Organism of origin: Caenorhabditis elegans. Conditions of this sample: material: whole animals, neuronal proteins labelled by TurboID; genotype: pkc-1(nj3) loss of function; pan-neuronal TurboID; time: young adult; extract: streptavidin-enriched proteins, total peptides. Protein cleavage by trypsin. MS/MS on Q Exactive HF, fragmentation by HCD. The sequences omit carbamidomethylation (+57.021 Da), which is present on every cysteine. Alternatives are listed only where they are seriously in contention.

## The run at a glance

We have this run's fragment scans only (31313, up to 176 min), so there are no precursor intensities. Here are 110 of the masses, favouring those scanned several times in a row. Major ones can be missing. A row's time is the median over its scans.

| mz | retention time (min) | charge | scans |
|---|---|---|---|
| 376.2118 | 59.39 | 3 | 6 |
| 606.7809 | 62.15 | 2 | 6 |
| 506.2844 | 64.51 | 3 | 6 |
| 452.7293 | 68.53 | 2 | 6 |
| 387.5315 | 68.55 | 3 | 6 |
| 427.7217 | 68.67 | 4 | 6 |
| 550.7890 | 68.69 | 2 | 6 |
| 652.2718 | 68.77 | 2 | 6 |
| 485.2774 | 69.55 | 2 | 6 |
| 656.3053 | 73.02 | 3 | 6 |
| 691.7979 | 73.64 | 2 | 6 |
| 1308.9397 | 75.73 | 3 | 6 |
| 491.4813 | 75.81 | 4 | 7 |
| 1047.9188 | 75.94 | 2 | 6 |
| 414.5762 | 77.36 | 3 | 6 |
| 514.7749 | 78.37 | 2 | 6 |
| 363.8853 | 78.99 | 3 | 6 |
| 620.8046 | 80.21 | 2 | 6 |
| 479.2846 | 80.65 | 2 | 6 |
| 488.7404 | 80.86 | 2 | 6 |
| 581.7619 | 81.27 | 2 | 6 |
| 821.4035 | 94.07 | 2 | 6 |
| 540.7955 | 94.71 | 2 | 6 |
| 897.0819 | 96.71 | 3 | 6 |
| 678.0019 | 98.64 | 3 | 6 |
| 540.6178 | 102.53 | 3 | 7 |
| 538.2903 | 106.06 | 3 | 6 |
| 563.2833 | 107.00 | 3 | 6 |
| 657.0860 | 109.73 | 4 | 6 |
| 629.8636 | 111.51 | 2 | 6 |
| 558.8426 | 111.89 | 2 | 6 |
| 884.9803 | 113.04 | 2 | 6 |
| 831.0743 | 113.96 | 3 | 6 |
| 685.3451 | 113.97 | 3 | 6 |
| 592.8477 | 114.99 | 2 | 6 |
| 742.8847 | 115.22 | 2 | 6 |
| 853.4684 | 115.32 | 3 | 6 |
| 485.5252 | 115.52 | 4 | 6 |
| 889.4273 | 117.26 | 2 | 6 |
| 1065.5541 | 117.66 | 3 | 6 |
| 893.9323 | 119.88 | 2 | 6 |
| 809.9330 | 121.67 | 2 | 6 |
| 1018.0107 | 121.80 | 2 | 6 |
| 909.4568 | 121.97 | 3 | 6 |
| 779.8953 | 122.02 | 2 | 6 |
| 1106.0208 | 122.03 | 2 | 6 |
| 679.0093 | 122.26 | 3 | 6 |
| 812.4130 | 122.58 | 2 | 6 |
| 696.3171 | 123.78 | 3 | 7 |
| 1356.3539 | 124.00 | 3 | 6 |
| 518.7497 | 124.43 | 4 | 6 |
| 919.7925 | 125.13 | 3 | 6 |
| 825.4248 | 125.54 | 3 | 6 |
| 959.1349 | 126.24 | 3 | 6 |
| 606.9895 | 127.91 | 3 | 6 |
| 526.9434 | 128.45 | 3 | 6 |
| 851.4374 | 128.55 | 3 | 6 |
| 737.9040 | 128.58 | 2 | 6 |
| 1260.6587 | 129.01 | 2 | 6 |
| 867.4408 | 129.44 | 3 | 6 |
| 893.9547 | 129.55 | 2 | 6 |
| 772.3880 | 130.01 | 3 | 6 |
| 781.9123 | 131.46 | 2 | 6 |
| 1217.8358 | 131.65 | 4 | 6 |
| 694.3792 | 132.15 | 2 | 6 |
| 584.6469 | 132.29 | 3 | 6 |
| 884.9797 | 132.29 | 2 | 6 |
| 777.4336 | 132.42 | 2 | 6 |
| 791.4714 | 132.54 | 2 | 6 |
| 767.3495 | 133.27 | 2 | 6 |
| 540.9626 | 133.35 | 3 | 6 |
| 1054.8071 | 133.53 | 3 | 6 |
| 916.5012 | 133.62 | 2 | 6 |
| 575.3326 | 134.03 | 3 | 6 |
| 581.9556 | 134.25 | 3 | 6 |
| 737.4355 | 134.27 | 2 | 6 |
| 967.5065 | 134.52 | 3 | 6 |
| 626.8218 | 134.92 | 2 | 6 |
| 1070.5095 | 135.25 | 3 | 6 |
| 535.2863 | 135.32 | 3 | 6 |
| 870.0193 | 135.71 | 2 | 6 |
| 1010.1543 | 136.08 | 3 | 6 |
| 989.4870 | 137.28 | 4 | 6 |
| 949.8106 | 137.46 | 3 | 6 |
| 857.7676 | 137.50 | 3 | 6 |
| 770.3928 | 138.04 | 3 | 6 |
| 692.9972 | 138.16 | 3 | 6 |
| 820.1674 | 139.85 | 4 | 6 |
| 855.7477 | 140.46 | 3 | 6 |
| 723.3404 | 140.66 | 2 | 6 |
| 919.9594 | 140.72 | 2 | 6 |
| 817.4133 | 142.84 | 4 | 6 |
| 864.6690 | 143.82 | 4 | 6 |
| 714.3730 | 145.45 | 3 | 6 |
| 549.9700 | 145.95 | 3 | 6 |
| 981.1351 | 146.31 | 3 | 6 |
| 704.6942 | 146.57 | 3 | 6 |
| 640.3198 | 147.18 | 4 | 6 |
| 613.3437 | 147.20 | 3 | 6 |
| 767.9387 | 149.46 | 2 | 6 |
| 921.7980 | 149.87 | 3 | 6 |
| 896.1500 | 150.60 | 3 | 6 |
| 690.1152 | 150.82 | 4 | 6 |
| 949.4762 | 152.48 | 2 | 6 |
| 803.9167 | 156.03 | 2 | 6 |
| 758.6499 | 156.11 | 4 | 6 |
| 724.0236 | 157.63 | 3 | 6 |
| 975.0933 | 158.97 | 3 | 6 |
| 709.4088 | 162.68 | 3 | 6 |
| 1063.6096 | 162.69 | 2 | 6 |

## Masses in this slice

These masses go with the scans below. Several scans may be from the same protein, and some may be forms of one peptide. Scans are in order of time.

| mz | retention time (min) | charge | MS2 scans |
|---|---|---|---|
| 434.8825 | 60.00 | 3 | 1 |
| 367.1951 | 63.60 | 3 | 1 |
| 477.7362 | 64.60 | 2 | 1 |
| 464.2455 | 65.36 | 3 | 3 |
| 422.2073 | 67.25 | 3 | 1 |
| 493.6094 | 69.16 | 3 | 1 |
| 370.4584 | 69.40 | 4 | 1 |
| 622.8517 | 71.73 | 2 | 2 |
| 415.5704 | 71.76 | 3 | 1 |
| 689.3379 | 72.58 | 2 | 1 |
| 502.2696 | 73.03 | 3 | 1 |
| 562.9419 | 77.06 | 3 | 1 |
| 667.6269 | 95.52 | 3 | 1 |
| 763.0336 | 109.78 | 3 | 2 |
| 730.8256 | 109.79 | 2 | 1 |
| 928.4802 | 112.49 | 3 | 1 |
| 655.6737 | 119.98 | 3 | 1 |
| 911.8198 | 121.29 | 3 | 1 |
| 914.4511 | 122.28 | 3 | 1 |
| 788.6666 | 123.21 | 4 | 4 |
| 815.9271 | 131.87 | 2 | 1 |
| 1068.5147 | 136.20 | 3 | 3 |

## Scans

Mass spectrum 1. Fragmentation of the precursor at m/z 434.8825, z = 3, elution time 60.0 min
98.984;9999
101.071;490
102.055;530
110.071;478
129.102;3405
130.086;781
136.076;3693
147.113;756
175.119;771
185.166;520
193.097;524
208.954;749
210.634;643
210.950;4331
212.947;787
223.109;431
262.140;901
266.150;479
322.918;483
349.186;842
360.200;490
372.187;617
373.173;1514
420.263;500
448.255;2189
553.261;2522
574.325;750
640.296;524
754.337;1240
Top hit: KGYVTGGSYQDK
Match confidence: very high, 99%
Protein: Peptidase C1A papain C-terminal domain-containing protein (cpr-9, Q20950)
Peak identities: 136.076 [Imm-Y] | 129.102 [y1-H2O] | 553.261 [y4] | 448.255 [b4] | 373.173 [y3-NH3] | 754.337 [y7] | 262.140 [y2] | 349.186 [b3] | 130.086 [y1-NH3] | 147.113 [y1] | 372.187 [y3-H2O] | 640.296 [y5] | 420.263 [a4] | 101.071 [Imm-Q] | 266.150 [b5-H2O++]

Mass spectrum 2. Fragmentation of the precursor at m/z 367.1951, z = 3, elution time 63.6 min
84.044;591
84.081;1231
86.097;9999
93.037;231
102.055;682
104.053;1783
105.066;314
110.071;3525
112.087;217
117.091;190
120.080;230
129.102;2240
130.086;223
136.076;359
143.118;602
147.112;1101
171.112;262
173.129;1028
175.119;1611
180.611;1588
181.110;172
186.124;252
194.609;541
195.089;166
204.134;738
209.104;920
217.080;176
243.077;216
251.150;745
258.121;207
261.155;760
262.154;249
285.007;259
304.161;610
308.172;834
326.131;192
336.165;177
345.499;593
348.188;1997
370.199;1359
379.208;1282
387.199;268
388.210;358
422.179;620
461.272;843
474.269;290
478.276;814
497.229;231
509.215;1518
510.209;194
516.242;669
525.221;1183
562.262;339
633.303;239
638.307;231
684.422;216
Top hit: AHVAVLSCSR
Match confidence: high, 95%
Protein: UDP-glucuronosyltransferase (ugt-22, Q9U3Q6)
Peak identities: 86.097 [Imm-L/I] | 110.071 [Imm-H] | 175.119 [y1] | 509.215 [y4] | 379.208 [b4] | 209.104 [b2] | 308.172 [b3] | 478.276 [b5] | 422.179 [y3] | 143.118 [internal-VA-CO] | 171.112 [internal-VA] | 262.154 [y2] | 112.087 [Imm-R-NH3] | 181.110 [a2]

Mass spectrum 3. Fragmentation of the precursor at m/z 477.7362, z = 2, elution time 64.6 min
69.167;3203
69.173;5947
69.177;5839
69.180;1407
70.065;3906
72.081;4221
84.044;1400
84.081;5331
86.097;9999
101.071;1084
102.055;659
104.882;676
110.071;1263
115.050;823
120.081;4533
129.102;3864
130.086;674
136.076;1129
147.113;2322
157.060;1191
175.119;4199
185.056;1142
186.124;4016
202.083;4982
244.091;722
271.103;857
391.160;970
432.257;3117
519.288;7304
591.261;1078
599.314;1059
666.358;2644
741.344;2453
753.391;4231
Top hit: SNSFSGVTR
Match confidence: very high, 99%
Protein: Uncharacterized protein (C18B2.3, Q18074)
Peak identities: 519.288 [y5] | 202.083 [b2] | 120.081 [Imm-F] | 753.391 [y7] | 72.081 [Imm-V] | 175.119 [y1] | 432.257 [y4] | 666.358 [y6] | 185.056 [b2-NH3] | 271.103 [b3-H2O]

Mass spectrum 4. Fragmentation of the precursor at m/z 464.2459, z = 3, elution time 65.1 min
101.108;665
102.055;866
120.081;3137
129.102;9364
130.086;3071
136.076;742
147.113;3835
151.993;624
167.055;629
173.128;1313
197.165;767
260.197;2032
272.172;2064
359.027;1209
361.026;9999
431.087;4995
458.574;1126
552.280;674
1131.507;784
Top hit: unidentified

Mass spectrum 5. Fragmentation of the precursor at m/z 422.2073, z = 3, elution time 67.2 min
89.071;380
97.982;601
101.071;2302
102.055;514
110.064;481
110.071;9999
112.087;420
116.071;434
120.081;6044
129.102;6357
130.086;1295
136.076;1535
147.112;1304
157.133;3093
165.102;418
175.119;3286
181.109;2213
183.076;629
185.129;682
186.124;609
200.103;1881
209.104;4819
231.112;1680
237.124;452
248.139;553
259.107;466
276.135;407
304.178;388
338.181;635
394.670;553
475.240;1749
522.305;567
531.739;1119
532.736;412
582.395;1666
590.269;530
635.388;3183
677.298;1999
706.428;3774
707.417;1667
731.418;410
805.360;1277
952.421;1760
Top hit: LAQFQSDHYR
Match confidence: very high, 99%
Protein: Chromodomain and Helicase Domain protein (chd-7, O61845)
Peak identities: 110.071 [Imm-H] | 120.081 [Imm-F] | 175.119 [y1] | 157.133 [a2] | 101.071 [Imm-Q] | 677.298 [y5] | 200.103 [internal-AQ] | 952.421 [y7] | 475.240 [y3] | 136.076 [Imm-Y] | 805.360 [y6] | 531.739 [y8-H2O++] | 185.129 [b2] | 338.181 [y2] | 248.139 [internal-QF-CO] | 394.670 [y6-NH3++] | 590.269 [y4] | 112.087 [Imm-R-NH3] | 276.135 [internal-QF]

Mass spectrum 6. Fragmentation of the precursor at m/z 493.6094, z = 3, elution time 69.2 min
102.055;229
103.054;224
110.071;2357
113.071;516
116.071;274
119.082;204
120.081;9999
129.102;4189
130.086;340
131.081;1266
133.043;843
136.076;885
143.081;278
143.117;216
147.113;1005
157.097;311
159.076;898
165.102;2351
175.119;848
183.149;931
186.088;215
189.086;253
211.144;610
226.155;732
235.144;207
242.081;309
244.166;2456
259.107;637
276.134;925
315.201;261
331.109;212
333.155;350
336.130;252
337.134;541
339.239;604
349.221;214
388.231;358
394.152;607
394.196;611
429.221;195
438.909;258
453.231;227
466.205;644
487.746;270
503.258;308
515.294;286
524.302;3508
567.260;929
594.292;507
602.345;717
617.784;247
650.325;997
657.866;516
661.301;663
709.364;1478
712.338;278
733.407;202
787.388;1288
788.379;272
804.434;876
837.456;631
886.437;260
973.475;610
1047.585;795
Top hit: FQGVPLKGEAHAPK
Match confidence: very high, 99%
Protein: ATP synthase F(0) complex subunit B2, mitochondrial (asb-2, Q19126)
Peak identities: 120.081 [Imm-F] | 129.102 [y1-H2O] | 524.302 [y10++] | 244.166 [y2] | 110.071 [Imm-H] | 709.364 [y7] | 147.113 [y1] | 183.149 [internal-PL-CO] | 276.134 [b2] | 1047.585 [y10] | 226.155 [y2-H2O] | 602.345 [y12++] | 259.107 [b2-NH3] | 837.456 [y8] | 211.144 [internal-PL] | 339.239 [internal-PLK] | 657.866 [y13-NH3++] | 333.155 [b3] | 130.086 [y1-NH3] | 157.097 [internal-GV] | 515.294 [y10-H2O++] | 315.201 [y3] | 102.055 [Imm-E] | 186.088 [internal-QG]
Likely also present: ASSTCSVHFDNVR (3+), giving 159.076 [b2] | 175.119 [y1] | 388.231 [y3] | 503.258 [y4] | 650.325 [y5] | 787.388 [y6]

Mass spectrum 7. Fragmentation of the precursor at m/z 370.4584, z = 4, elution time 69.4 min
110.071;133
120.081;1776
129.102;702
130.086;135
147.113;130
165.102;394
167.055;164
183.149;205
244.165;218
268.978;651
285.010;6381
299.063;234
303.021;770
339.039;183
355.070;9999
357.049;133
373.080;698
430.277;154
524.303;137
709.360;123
The same neutral mass as scan 6, at another charge and at about the same time. The peaks in common include that scan's y1, y2, y7 and y10++.
Top hit: FQGVPLKGEAHAPK
Match confidence: high, 90%
Protein: ATP synthase F(0) complex subunit B2, mitochondrial (asb-2, Q19126)
Peak identities: 120.081 [Imm-F] | 129.102 [y1-H2O] | 244.165 [y2] | 524.303 [y10++] | 130.086 [y1-NH3] | 110.071 [Imm-H] | 147.113 [y1] | 709.360 [y7]

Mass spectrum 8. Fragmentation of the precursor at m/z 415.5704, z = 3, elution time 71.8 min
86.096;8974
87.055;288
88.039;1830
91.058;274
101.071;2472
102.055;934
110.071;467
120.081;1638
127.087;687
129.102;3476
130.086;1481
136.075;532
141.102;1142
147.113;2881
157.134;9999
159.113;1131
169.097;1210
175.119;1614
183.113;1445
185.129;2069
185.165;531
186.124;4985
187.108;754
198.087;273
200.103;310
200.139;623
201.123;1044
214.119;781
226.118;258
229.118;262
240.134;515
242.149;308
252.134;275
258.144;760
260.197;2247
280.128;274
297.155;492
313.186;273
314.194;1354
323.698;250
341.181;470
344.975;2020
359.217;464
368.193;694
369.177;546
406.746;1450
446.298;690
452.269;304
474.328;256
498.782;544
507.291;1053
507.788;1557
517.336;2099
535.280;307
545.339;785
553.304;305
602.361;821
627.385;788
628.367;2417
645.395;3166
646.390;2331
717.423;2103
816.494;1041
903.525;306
Top hit: NVQSVATELKR
Match confidence: very high, 99%
Protein: ATP synthase F(0) complex subunit B2, mitochondrial (asb-2, Q19126)
Peak identities: 86.096 [Imm-L/I] | 186.124 [a2] | 101.071 [Imm-Q] | 646.390 [y5] | 717.423 [y6] | 175.119 [y1] | 507.788 [y9-NH3++] | 507.291 [y9-H2O++] | 816.494 [y7] | 102.055 [Imm-E] | 545.339 [y4] | 214.119 [b2] | 258.144 [internal-SVA] | 200.139 [y3-NH3++] | 240.134 [internal-SVA-H2O] | 359.217 [y6++] | 903.525 [y8] | 452.269 [y8++] | 87.055 [a1] | 323.698 [y5++]

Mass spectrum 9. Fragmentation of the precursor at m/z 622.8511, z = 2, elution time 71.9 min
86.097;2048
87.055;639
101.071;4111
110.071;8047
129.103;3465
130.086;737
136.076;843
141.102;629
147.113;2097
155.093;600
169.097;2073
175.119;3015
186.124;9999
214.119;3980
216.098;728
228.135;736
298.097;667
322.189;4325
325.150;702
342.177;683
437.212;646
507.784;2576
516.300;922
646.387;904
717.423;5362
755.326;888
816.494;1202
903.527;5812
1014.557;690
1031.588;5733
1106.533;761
Same neutral mass as scan 8, at another charge and at about the same time. Shared peaks include that scan's b2, y1, y5, y6, y7 and y8.
Top hit: NVQSVATELKR
Match confidence: very high, 99%
Protein: ATP synthase F(0) complex subunit B2, mitochondrial (asb-2, Q19126)
Peak identities: 186.124 [a2] | 903.527 [y8] | 1031.588 [y9] | 717.423 [y6] | 101.071 [Imm-Q] | 214.119 [b2] | 175.119 [y1] | 507.784 [y9-NH3++] | 86.097 [Imm-L/I] | 816.494 [y7] | 516.300 [y9++] | 646.387 [y5] | 228.135 [internal-VQ] | 216.098 [internal-QS] | 325.150 [b3-NH3] | 1014.557 [y9-NH3] | 342.177 [b3] | 87.055 [a1]

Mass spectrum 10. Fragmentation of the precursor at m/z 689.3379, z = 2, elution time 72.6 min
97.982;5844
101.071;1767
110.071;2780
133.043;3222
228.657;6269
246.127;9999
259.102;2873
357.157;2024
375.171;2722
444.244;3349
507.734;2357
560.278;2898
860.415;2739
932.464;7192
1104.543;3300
Top hit: CITAPGSSLASGEK
Match confidence: low, 60%
Other candidates: other (low, 40%)
Protein: Mitochondrial import inner membrane translocase subunit tim-13 (tin-13, O45319), if the peptide is right
Peak identities: 246.127 [a2] | 932.464 [y10] | 1104.543 [y12] | 133.043 [a1] | 375.171 [b3] | 357.157 [b3-H2O]

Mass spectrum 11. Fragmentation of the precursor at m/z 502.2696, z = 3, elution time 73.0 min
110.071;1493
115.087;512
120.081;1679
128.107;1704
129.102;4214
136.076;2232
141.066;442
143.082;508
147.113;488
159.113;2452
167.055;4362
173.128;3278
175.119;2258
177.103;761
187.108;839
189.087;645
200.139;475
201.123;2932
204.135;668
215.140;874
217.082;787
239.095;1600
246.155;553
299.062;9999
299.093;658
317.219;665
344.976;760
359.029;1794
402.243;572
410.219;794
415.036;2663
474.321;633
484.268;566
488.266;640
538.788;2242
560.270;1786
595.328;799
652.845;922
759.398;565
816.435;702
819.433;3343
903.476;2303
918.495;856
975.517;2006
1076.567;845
Top hit: VTDLTGVSSDKLNR
Match confidence: very high, 99%
Protein: NADAR domain-containing protein (CELE_F40F8.11, Q0G828)
Peak identities: 819.433 [y7] | 173.128 [a2] | 201.123 [b2] | 175.119 [y1] | 538.788 [y10++] | 975.517 [y9] | 652.845 [y12++] | 918.495 [y8] | 1076.567 [y10] | 595.328 [y11++] | 410.219 [y7++] | 488.266 [y9++] | 402.243 [y3]

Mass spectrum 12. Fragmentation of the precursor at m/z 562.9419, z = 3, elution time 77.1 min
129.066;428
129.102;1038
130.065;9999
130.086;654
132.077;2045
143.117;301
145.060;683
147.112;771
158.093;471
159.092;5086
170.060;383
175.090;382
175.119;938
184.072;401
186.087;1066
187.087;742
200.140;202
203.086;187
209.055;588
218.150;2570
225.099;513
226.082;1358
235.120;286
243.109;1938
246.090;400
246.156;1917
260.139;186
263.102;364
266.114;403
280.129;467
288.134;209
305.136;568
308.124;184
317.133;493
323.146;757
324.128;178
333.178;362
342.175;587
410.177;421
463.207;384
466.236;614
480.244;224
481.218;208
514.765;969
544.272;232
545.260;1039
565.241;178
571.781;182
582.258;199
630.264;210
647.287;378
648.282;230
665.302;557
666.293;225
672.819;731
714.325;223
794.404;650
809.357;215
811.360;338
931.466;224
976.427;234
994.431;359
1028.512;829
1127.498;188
Top hit: none found
Several fragments fit a peptide of similar m/z: NQVAMNPHNTVFDAK (3+), giving 147.112 [y1] | 218.150 [y2] | 243.109 [b2] | 333.178 [y3] | 342.175 [b3] | 480.244 [y4] | 794.404 [y7] | 931.466 [y8] | 1028.512 [y9]

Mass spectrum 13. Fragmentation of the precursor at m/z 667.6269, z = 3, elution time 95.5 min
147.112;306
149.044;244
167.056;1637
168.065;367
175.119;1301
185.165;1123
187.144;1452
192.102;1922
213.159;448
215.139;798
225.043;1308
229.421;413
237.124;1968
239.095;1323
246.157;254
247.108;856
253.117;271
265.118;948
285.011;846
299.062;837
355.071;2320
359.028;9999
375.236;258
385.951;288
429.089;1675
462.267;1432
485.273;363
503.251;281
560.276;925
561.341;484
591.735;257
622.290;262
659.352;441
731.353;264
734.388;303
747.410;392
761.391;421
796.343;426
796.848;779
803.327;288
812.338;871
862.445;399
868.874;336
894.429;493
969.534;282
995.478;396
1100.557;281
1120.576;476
Top hit: YTITDDCHTDW(diox)VSTVR
Match confidence: moderate, 70%
Other candidates: other (very low, 30%)
Protein: Small ribosomal subunit protein RACK1 (rack-1, Q21215), if the peptide is right
Peak identities: 237.124 [a2] | 462.267 [y4] | 175.119 [y1] | 265.118 [b2] | 812.338 [y13++] | 247.108 [b2-H2O] | 894.429 [y7] | 561.341 [y5] | 761.391 [y6-H2O] | 995.478 [y8] | 868.874 [y14++] | 803.327 [y13-H2O++] | 375.236 [y3]

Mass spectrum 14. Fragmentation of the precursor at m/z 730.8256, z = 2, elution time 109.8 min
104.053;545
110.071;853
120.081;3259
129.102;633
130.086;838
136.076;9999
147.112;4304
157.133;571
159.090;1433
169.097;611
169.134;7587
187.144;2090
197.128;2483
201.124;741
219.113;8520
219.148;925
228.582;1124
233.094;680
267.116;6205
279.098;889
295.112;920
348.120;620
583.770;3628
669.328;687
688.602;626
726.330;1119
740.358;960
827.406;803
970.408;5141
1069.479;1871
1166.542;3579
Top hit: YMPVDDALDMYK
Match confidence: very high, 99%
Protein: Uncharacterized protein (C18B2.3, Q18074)
Peak identities: 136.076 [Imm-Y] | 169.134 [internal-PV-CO] | 267.116 [a2] | 970.408 [y8] | 147.112 [y1] | 583.770 [y10++] | 1166.542 [y10] | 197.128 [internal-PV] | 1069.479 [y9] | 740.358 [y6] | 295.112 [b2] | 130.086 [y1-NH3] | 669.328 [y5] | 129.102 [y1-H2O] | 104.053 [Imm-M]

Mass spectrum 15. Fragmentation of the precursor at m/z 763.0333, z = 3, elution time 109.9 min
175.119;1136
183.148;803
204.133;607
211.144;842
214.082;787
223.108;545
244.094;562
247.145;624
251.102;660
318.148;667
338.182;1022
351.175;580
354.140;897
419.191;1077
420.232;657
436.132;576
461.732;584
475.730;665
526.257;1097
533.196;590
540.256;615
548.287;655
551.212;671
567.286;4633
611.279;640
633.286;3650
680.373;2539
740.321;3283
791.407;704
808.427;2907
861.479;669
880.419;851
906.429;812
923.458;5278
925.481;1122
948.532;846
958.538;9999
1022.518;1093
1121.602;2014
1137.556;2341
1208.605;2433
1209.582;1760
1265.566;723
Top hit: (ac)-SSHKEEPLEADVDQLTQYR
Match confidence: very high, 99%
Protein: Cytochrome b-c1 complex subunit 6 (CELE_T27E9.2, O45864)
Peak identities: 923.458 [y7] | 567.286 [y4] | 633.286 [b11++] | 740.321 [b6] | 808.427 [y6] | 680.373 [y5] | 1208.605 [y10] | 1137.556 [y9] | 175.119 [y1] | 1022.518 [y8] | 419.191 [b7++] | 338.182 [y2] | 354.140 [b3] | 211.144 [internal-PL] | 906.429 [y7-NH3] | 183.148 [internal-PL-CO] | 1265.566 [b11] | 791.407 [y6-NH3] | 475.730 [b8++] | 611.279 [b5] | 540.256 [b9++] | 244.094 [internal-DQ]

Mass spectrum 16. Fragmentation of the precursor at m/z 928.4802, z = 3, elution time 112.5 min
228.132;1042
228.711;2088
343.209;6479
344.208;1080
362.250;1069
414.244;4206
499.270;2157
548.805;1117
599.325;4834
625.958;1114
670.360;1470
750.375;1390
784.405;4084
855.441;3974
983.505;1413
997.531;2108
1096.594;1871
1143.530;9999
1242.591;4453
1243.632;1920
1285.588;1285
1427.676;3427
Top hit: GAVKPSSIQEVFLGQVCQANAGQAPAR
Match confidence: very high, 99%
Protein: Acetyl-CoA acetyltransferase homolog, mitochondrial (kat-1, Q22100)
Peak identities: 1143.530 [y11] | 343.209 [y3] | 599.325 [y6] | 1242.591 [y12] | 414.244 [y4] | 784.405 [y8] | 855.441 [y9] | 1427.676 [y14] | 499.270 [b10++] | 997.531 [b10] | 1096.594 [b11] | 670.360 [y7] | 983.505 [y10] | 548.805 [b11++] | 228.132 [b3]

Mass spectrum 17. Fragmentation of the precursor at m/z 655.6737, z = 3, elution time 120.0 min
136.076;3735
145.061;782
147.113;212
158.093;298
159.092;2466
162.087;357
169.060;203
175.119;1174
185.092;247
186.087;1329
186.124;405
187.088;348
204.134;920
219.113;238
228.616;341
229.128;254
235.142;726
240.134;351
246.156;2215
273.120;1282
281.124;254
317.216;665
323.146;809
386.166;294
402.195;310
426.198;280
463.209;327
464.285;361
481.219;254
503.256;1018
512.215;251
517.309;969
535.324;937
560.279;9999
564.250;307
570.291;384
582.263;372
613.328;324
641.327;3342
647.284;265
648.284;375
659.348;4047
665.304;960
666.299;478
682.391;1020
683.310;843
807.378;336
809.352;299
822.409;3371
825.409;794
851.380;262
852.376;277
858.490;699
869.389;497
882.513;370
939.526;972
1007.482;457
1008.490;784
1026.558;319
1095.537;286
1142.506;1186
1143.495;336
Top hit: KSDAPAAPSNSGSLFAFLGK
Match confidence: very high, 99%
Protein: Nuclear pore complex protein npp-16 (npp-16, Q7K6X4)
Peak identities: 641.327 [b7] | 682.391 [y6] | 939.526 [y9] | 535.324 [y5] | 204.134 [y2] | 825.409 [b9] | 317.216 [y3] | 186.124 [y2-H2O] | 570.291 [b6] | 882.513 [y8] | 464.285 [y4] | 613.328 [a7] | 1026.558 [y10] | 402.195 [b4] | 147.113 [y1]
Likely also present: NAHSATTWSGQYVGGAEAR (3+), giving 175.119 [y1] | 186.087 [b2] | 246.156 [y2] | 323.146 [b3] | 503.256 [y5] | 560.279 [y6] | 582.263 [b6] | 659.348 [y7] | 683.310 [b7] | 822.409 [y8] | 869.389 [b8] | 1007.482 [y10]

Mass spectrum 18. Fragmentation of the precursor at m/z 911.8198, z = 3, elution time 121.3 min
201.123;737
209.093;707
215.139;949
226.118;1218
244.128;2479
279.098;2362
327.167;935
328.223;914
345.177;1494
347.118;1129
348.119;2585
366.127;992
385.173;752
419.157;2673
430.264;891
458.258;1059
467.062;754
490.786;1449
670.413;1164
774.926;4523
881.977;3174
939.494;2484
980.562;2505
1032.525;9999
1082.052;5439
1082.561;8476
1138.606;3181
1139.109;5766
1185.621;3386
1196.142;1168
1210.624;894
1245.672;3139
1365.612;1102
Top hit: DKTILVWDVDSVAPVDEGPIGRPVR
Match confidence: high, 90%
Protein: Small ribosomal subunit protein RACK1 (rack-1, Q21215)
Peak identities: 1032.525 [y19++] | 1082.561 [y20++ iso1] | 1139.109 [y21++ iso1] | 1082.052 [y20++] | 774.926 [y15++] | 1185.621 [b10] | 1138.606 [y21++] | 881.977 [y17++] | 1245.672 [y23++] | 980.562 [y9] | 939.494 [y18++] | 244.128 [b2] | 345.177 [b3] | 490.786 [y9++] | 226.118 [b2-H2O] | 670.413 [b6] | 458.258 [b4] | 215.139 [internal-TI] | 327.167 [b3-H2O] | 328.223 [internal-TIL] | 430.264 [a4]

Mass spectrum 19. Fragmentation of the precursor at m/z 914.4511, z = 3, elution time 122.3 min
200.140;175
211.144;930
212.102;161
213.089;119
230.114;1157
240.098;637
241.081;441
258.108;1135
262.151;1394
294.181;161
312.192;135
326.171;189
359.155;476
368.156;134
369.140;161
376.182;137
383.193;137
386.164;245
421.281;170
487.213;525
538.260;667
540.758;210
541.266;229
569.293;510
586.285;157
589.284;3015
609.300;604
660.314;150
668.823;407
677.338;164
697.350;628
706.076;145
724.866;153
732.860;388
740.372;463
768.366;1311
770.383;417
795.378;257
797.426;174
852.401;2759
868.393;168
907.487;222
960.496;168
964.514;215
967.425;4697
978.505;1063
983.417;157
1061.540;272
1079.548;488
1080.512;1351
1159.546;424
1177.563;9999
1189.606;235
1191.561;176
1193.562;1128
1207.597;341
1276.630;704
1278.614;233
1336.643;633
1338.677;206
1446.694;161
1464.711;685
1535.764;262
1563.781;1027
Top hit: no reliable match

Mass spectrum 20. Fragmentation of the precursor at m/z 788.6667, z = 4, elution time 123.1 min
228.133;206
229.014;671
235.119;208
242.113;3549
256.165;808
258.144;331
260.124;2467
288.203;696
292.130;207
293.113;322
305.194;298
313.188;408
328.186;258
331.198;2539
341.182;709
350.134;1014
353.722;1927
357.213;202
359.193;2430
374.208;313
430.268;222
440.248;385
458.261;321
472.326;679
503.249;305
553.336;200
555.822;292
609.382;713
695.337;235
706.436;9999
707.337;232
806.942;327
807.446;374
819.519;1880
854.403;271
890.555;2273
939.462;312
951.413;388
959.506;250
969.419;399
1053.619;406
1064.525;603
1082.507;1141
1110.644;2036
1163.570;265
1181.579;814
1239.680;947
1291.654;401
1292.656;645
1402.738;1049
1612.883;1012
Top hit: TTGVVLDSGDGVTHTVPIYEGYALPHAILR
Match confidence: high, 90%
Protein: Actin-1 (act-1, P0DM41) (or a close relative)
Peak identities: 706.436 [y6] | 242.113 [b3-H2O] | 331.198 [a4] | 260.124 [b3] | 359.193 [b4] | 890.555 [y8] | 1110.644 [y10] | 353.722 [y6++] | 819.519 [y7] | 1402.738 [y12] | 350.134 [internal-YEG] | 1612.883 [y14] | 1239.680 [y11] | 256.165 [internal-GVV] | 609.382 [y5] | 341.182 [b4-H2O] | 288.203 [y2] | 472.326 [y4] | 1053.619 [y9] | 440.248 [b5-H2O] | 807.446 [y14++ iso1] | 258.144 [internal-TGV] | 806.942 [y14++] | 293.113 [internal-YE] | 458.261 [b5] | 374.208 [internal-PIY] | 503.249 [internal-PIYE] | 305.194 [y5++] | 555.822 [y10++] | 328.186 [internal-VLD] | 430.268 [a5] | 235.119 [internal-PH] | 292.130 [internal-GYA] | 357.213 [internal-TGVV] | 553.336 [b6-H2O]

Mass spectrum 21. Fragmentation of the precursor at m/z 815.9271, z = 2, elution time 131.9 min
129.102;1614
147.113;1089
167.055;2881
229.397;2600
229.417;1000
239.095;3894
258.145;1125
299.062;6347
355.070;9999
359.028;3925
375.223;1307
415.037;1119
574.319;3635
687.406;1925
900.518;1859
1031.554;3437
Top hit: VGTNDLMNVIAQVEK
Match confidence: very high, 99%
Protein: Chromodomain and Helicase Domain protein (chd-7, O61845)
Peak identities: 574.319 [y5] | 1031.554 [y9] | 687.406 [y6] | 900.518 [y8] | 129.102 [a2] | 375.223 [y3] | 258.145 [b3] | 147.113 [y1]

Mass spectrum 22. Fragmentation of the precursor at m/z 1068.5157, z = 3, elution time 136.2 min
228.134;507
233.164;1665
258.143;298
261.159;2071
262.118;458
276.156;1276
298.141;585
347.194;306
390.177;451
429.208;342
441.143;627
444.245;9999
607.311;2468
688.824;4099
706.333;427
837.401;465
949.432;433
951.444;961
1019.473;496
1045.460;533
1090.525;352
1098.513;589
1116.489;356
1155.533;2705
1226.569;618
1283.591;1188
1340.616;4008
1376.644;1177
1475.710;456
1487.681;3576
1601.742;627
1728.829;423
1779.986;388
Top hit: LFASDTANQAATNAVQIFGGAGFNTEYPAEK
Match confidence: very high, 99%
Protein: Medium-chain specific acyl-CoA dehydrogenase, mitochondrial (acdh-7, Q22781)
Peak identities: 444.245 [y4] | 1340.616 [y13] | 1487.681 [y14] | 1155.533 [y10] | 607.311 [y5] | 261.159 [b2] | 233.164 [a2] | 276.156 [y2] | 1283.591 [y12] | 1376.644 [b14] | 951.444 [y8] | 1226.569 [y11] | 1098.513 [y9] | 298.141 [internal-PAE] | 228.134 [internal-VQ] | 1019.473 [b10] | 837.401 [y7] | 262.118 [internal-FN] | 1475.710 [b15] | 390.177 [internal-AGFN] | 706.333 [b7] | 1728.829 [y16] | 1090.525 [b11] | 347.194 [y3] | 258.143 [y2-H2O]

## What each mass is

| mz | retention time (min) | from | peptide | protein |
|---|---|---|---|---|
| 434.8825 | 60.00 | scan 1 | KGYVTGGSYQDK | cpr-9 |
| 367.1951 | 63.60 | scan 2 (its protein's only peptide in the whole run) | AHVAVLSCSR | ugt-22 (rests on one peptide) |
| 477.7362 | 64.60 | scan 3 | SNSFSGVTR | C18B2.3 |
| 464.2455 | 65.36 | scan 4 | unknown | - |
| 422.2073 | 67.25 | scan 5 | LAQFQSDHYR | chd-7 |
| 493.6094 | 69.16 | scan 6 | FQGVPLKGEAHAPK | asb-2 |
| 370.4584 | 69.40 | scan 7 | FQGVPLKGEAHAPK | asb-2 |
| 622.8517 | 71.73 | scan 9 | NVQSVATELKR | asb-2 |
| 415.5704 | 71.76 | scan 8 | NVQSVATELKR | asb-2 |
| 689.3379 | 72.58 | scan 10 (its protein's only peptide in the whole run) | CITAPGSSLASGEK (uncertain) | tin-13, if the peptide is right (rests on one peptide) |
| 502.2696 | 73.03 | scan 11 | VTDLTGVSSDKLNR | NADAR domain-containing protein (Q0G828) |
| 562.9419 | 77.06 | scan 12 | unknown | - |
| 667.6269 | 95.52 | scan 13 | YTITDDCHTDW(diox)VSTVR (uncertain) | rack-1, if the peptide is right |
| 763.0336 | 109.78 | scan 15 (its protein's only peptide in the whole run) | (ac)-SSHKEEPLEADVDQLTQYR | Cytochrome b-c1 complex subunit 6 (O45864) (rests on one peptide) |
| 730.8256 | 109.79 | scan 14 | YMPVDDALDMYK | C18B2.3 |
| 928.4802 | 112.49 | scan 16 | GAVKPSSIQEVFLGQVCQANAGQAPAR | kat-1 |
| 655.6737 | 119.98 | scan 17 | KSDAPAAPSNSGSLFAFLGK | npp-16 |
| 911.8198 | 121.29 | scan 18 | DKTILVWDVDSVAPVDEGPIGRPVR | rack-1 |
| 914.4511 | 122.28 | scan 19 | unknown | - |
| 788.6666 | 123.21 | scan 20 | TTGVVLDSGDGVTHTVPIYEGYALPHAILR | act-1 (or a close relative) |
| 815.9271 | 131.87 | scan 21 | VGTNDLMNVIAQVEK | chd-7 |
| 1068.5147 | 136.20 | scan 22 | LFASDTANQAATNAVQIFGGAGFNTEYPAEK | acdh-7 |

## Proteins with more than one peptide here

- Scans 3 and 14: 2 peptides of Uncharacterized protein (C18B2.3, Q18074). These scans cover residues 30-38 and 173-184 of its 236 residues.
- Scans 5 and 21: 2 peptides of Chromodomain and Helicase Domain protein (chd-7, O61845). These scans cover residues 297-311 and 343-352 of its 2967 residues.
- Scans 6, 7, 8 and 9: 2 peptides of ATP synthase F(0) complex subunit B2, mitochondrial (asb-2, Q19126). These scans cover residues 48-61 and 239-249 of its 305 residues.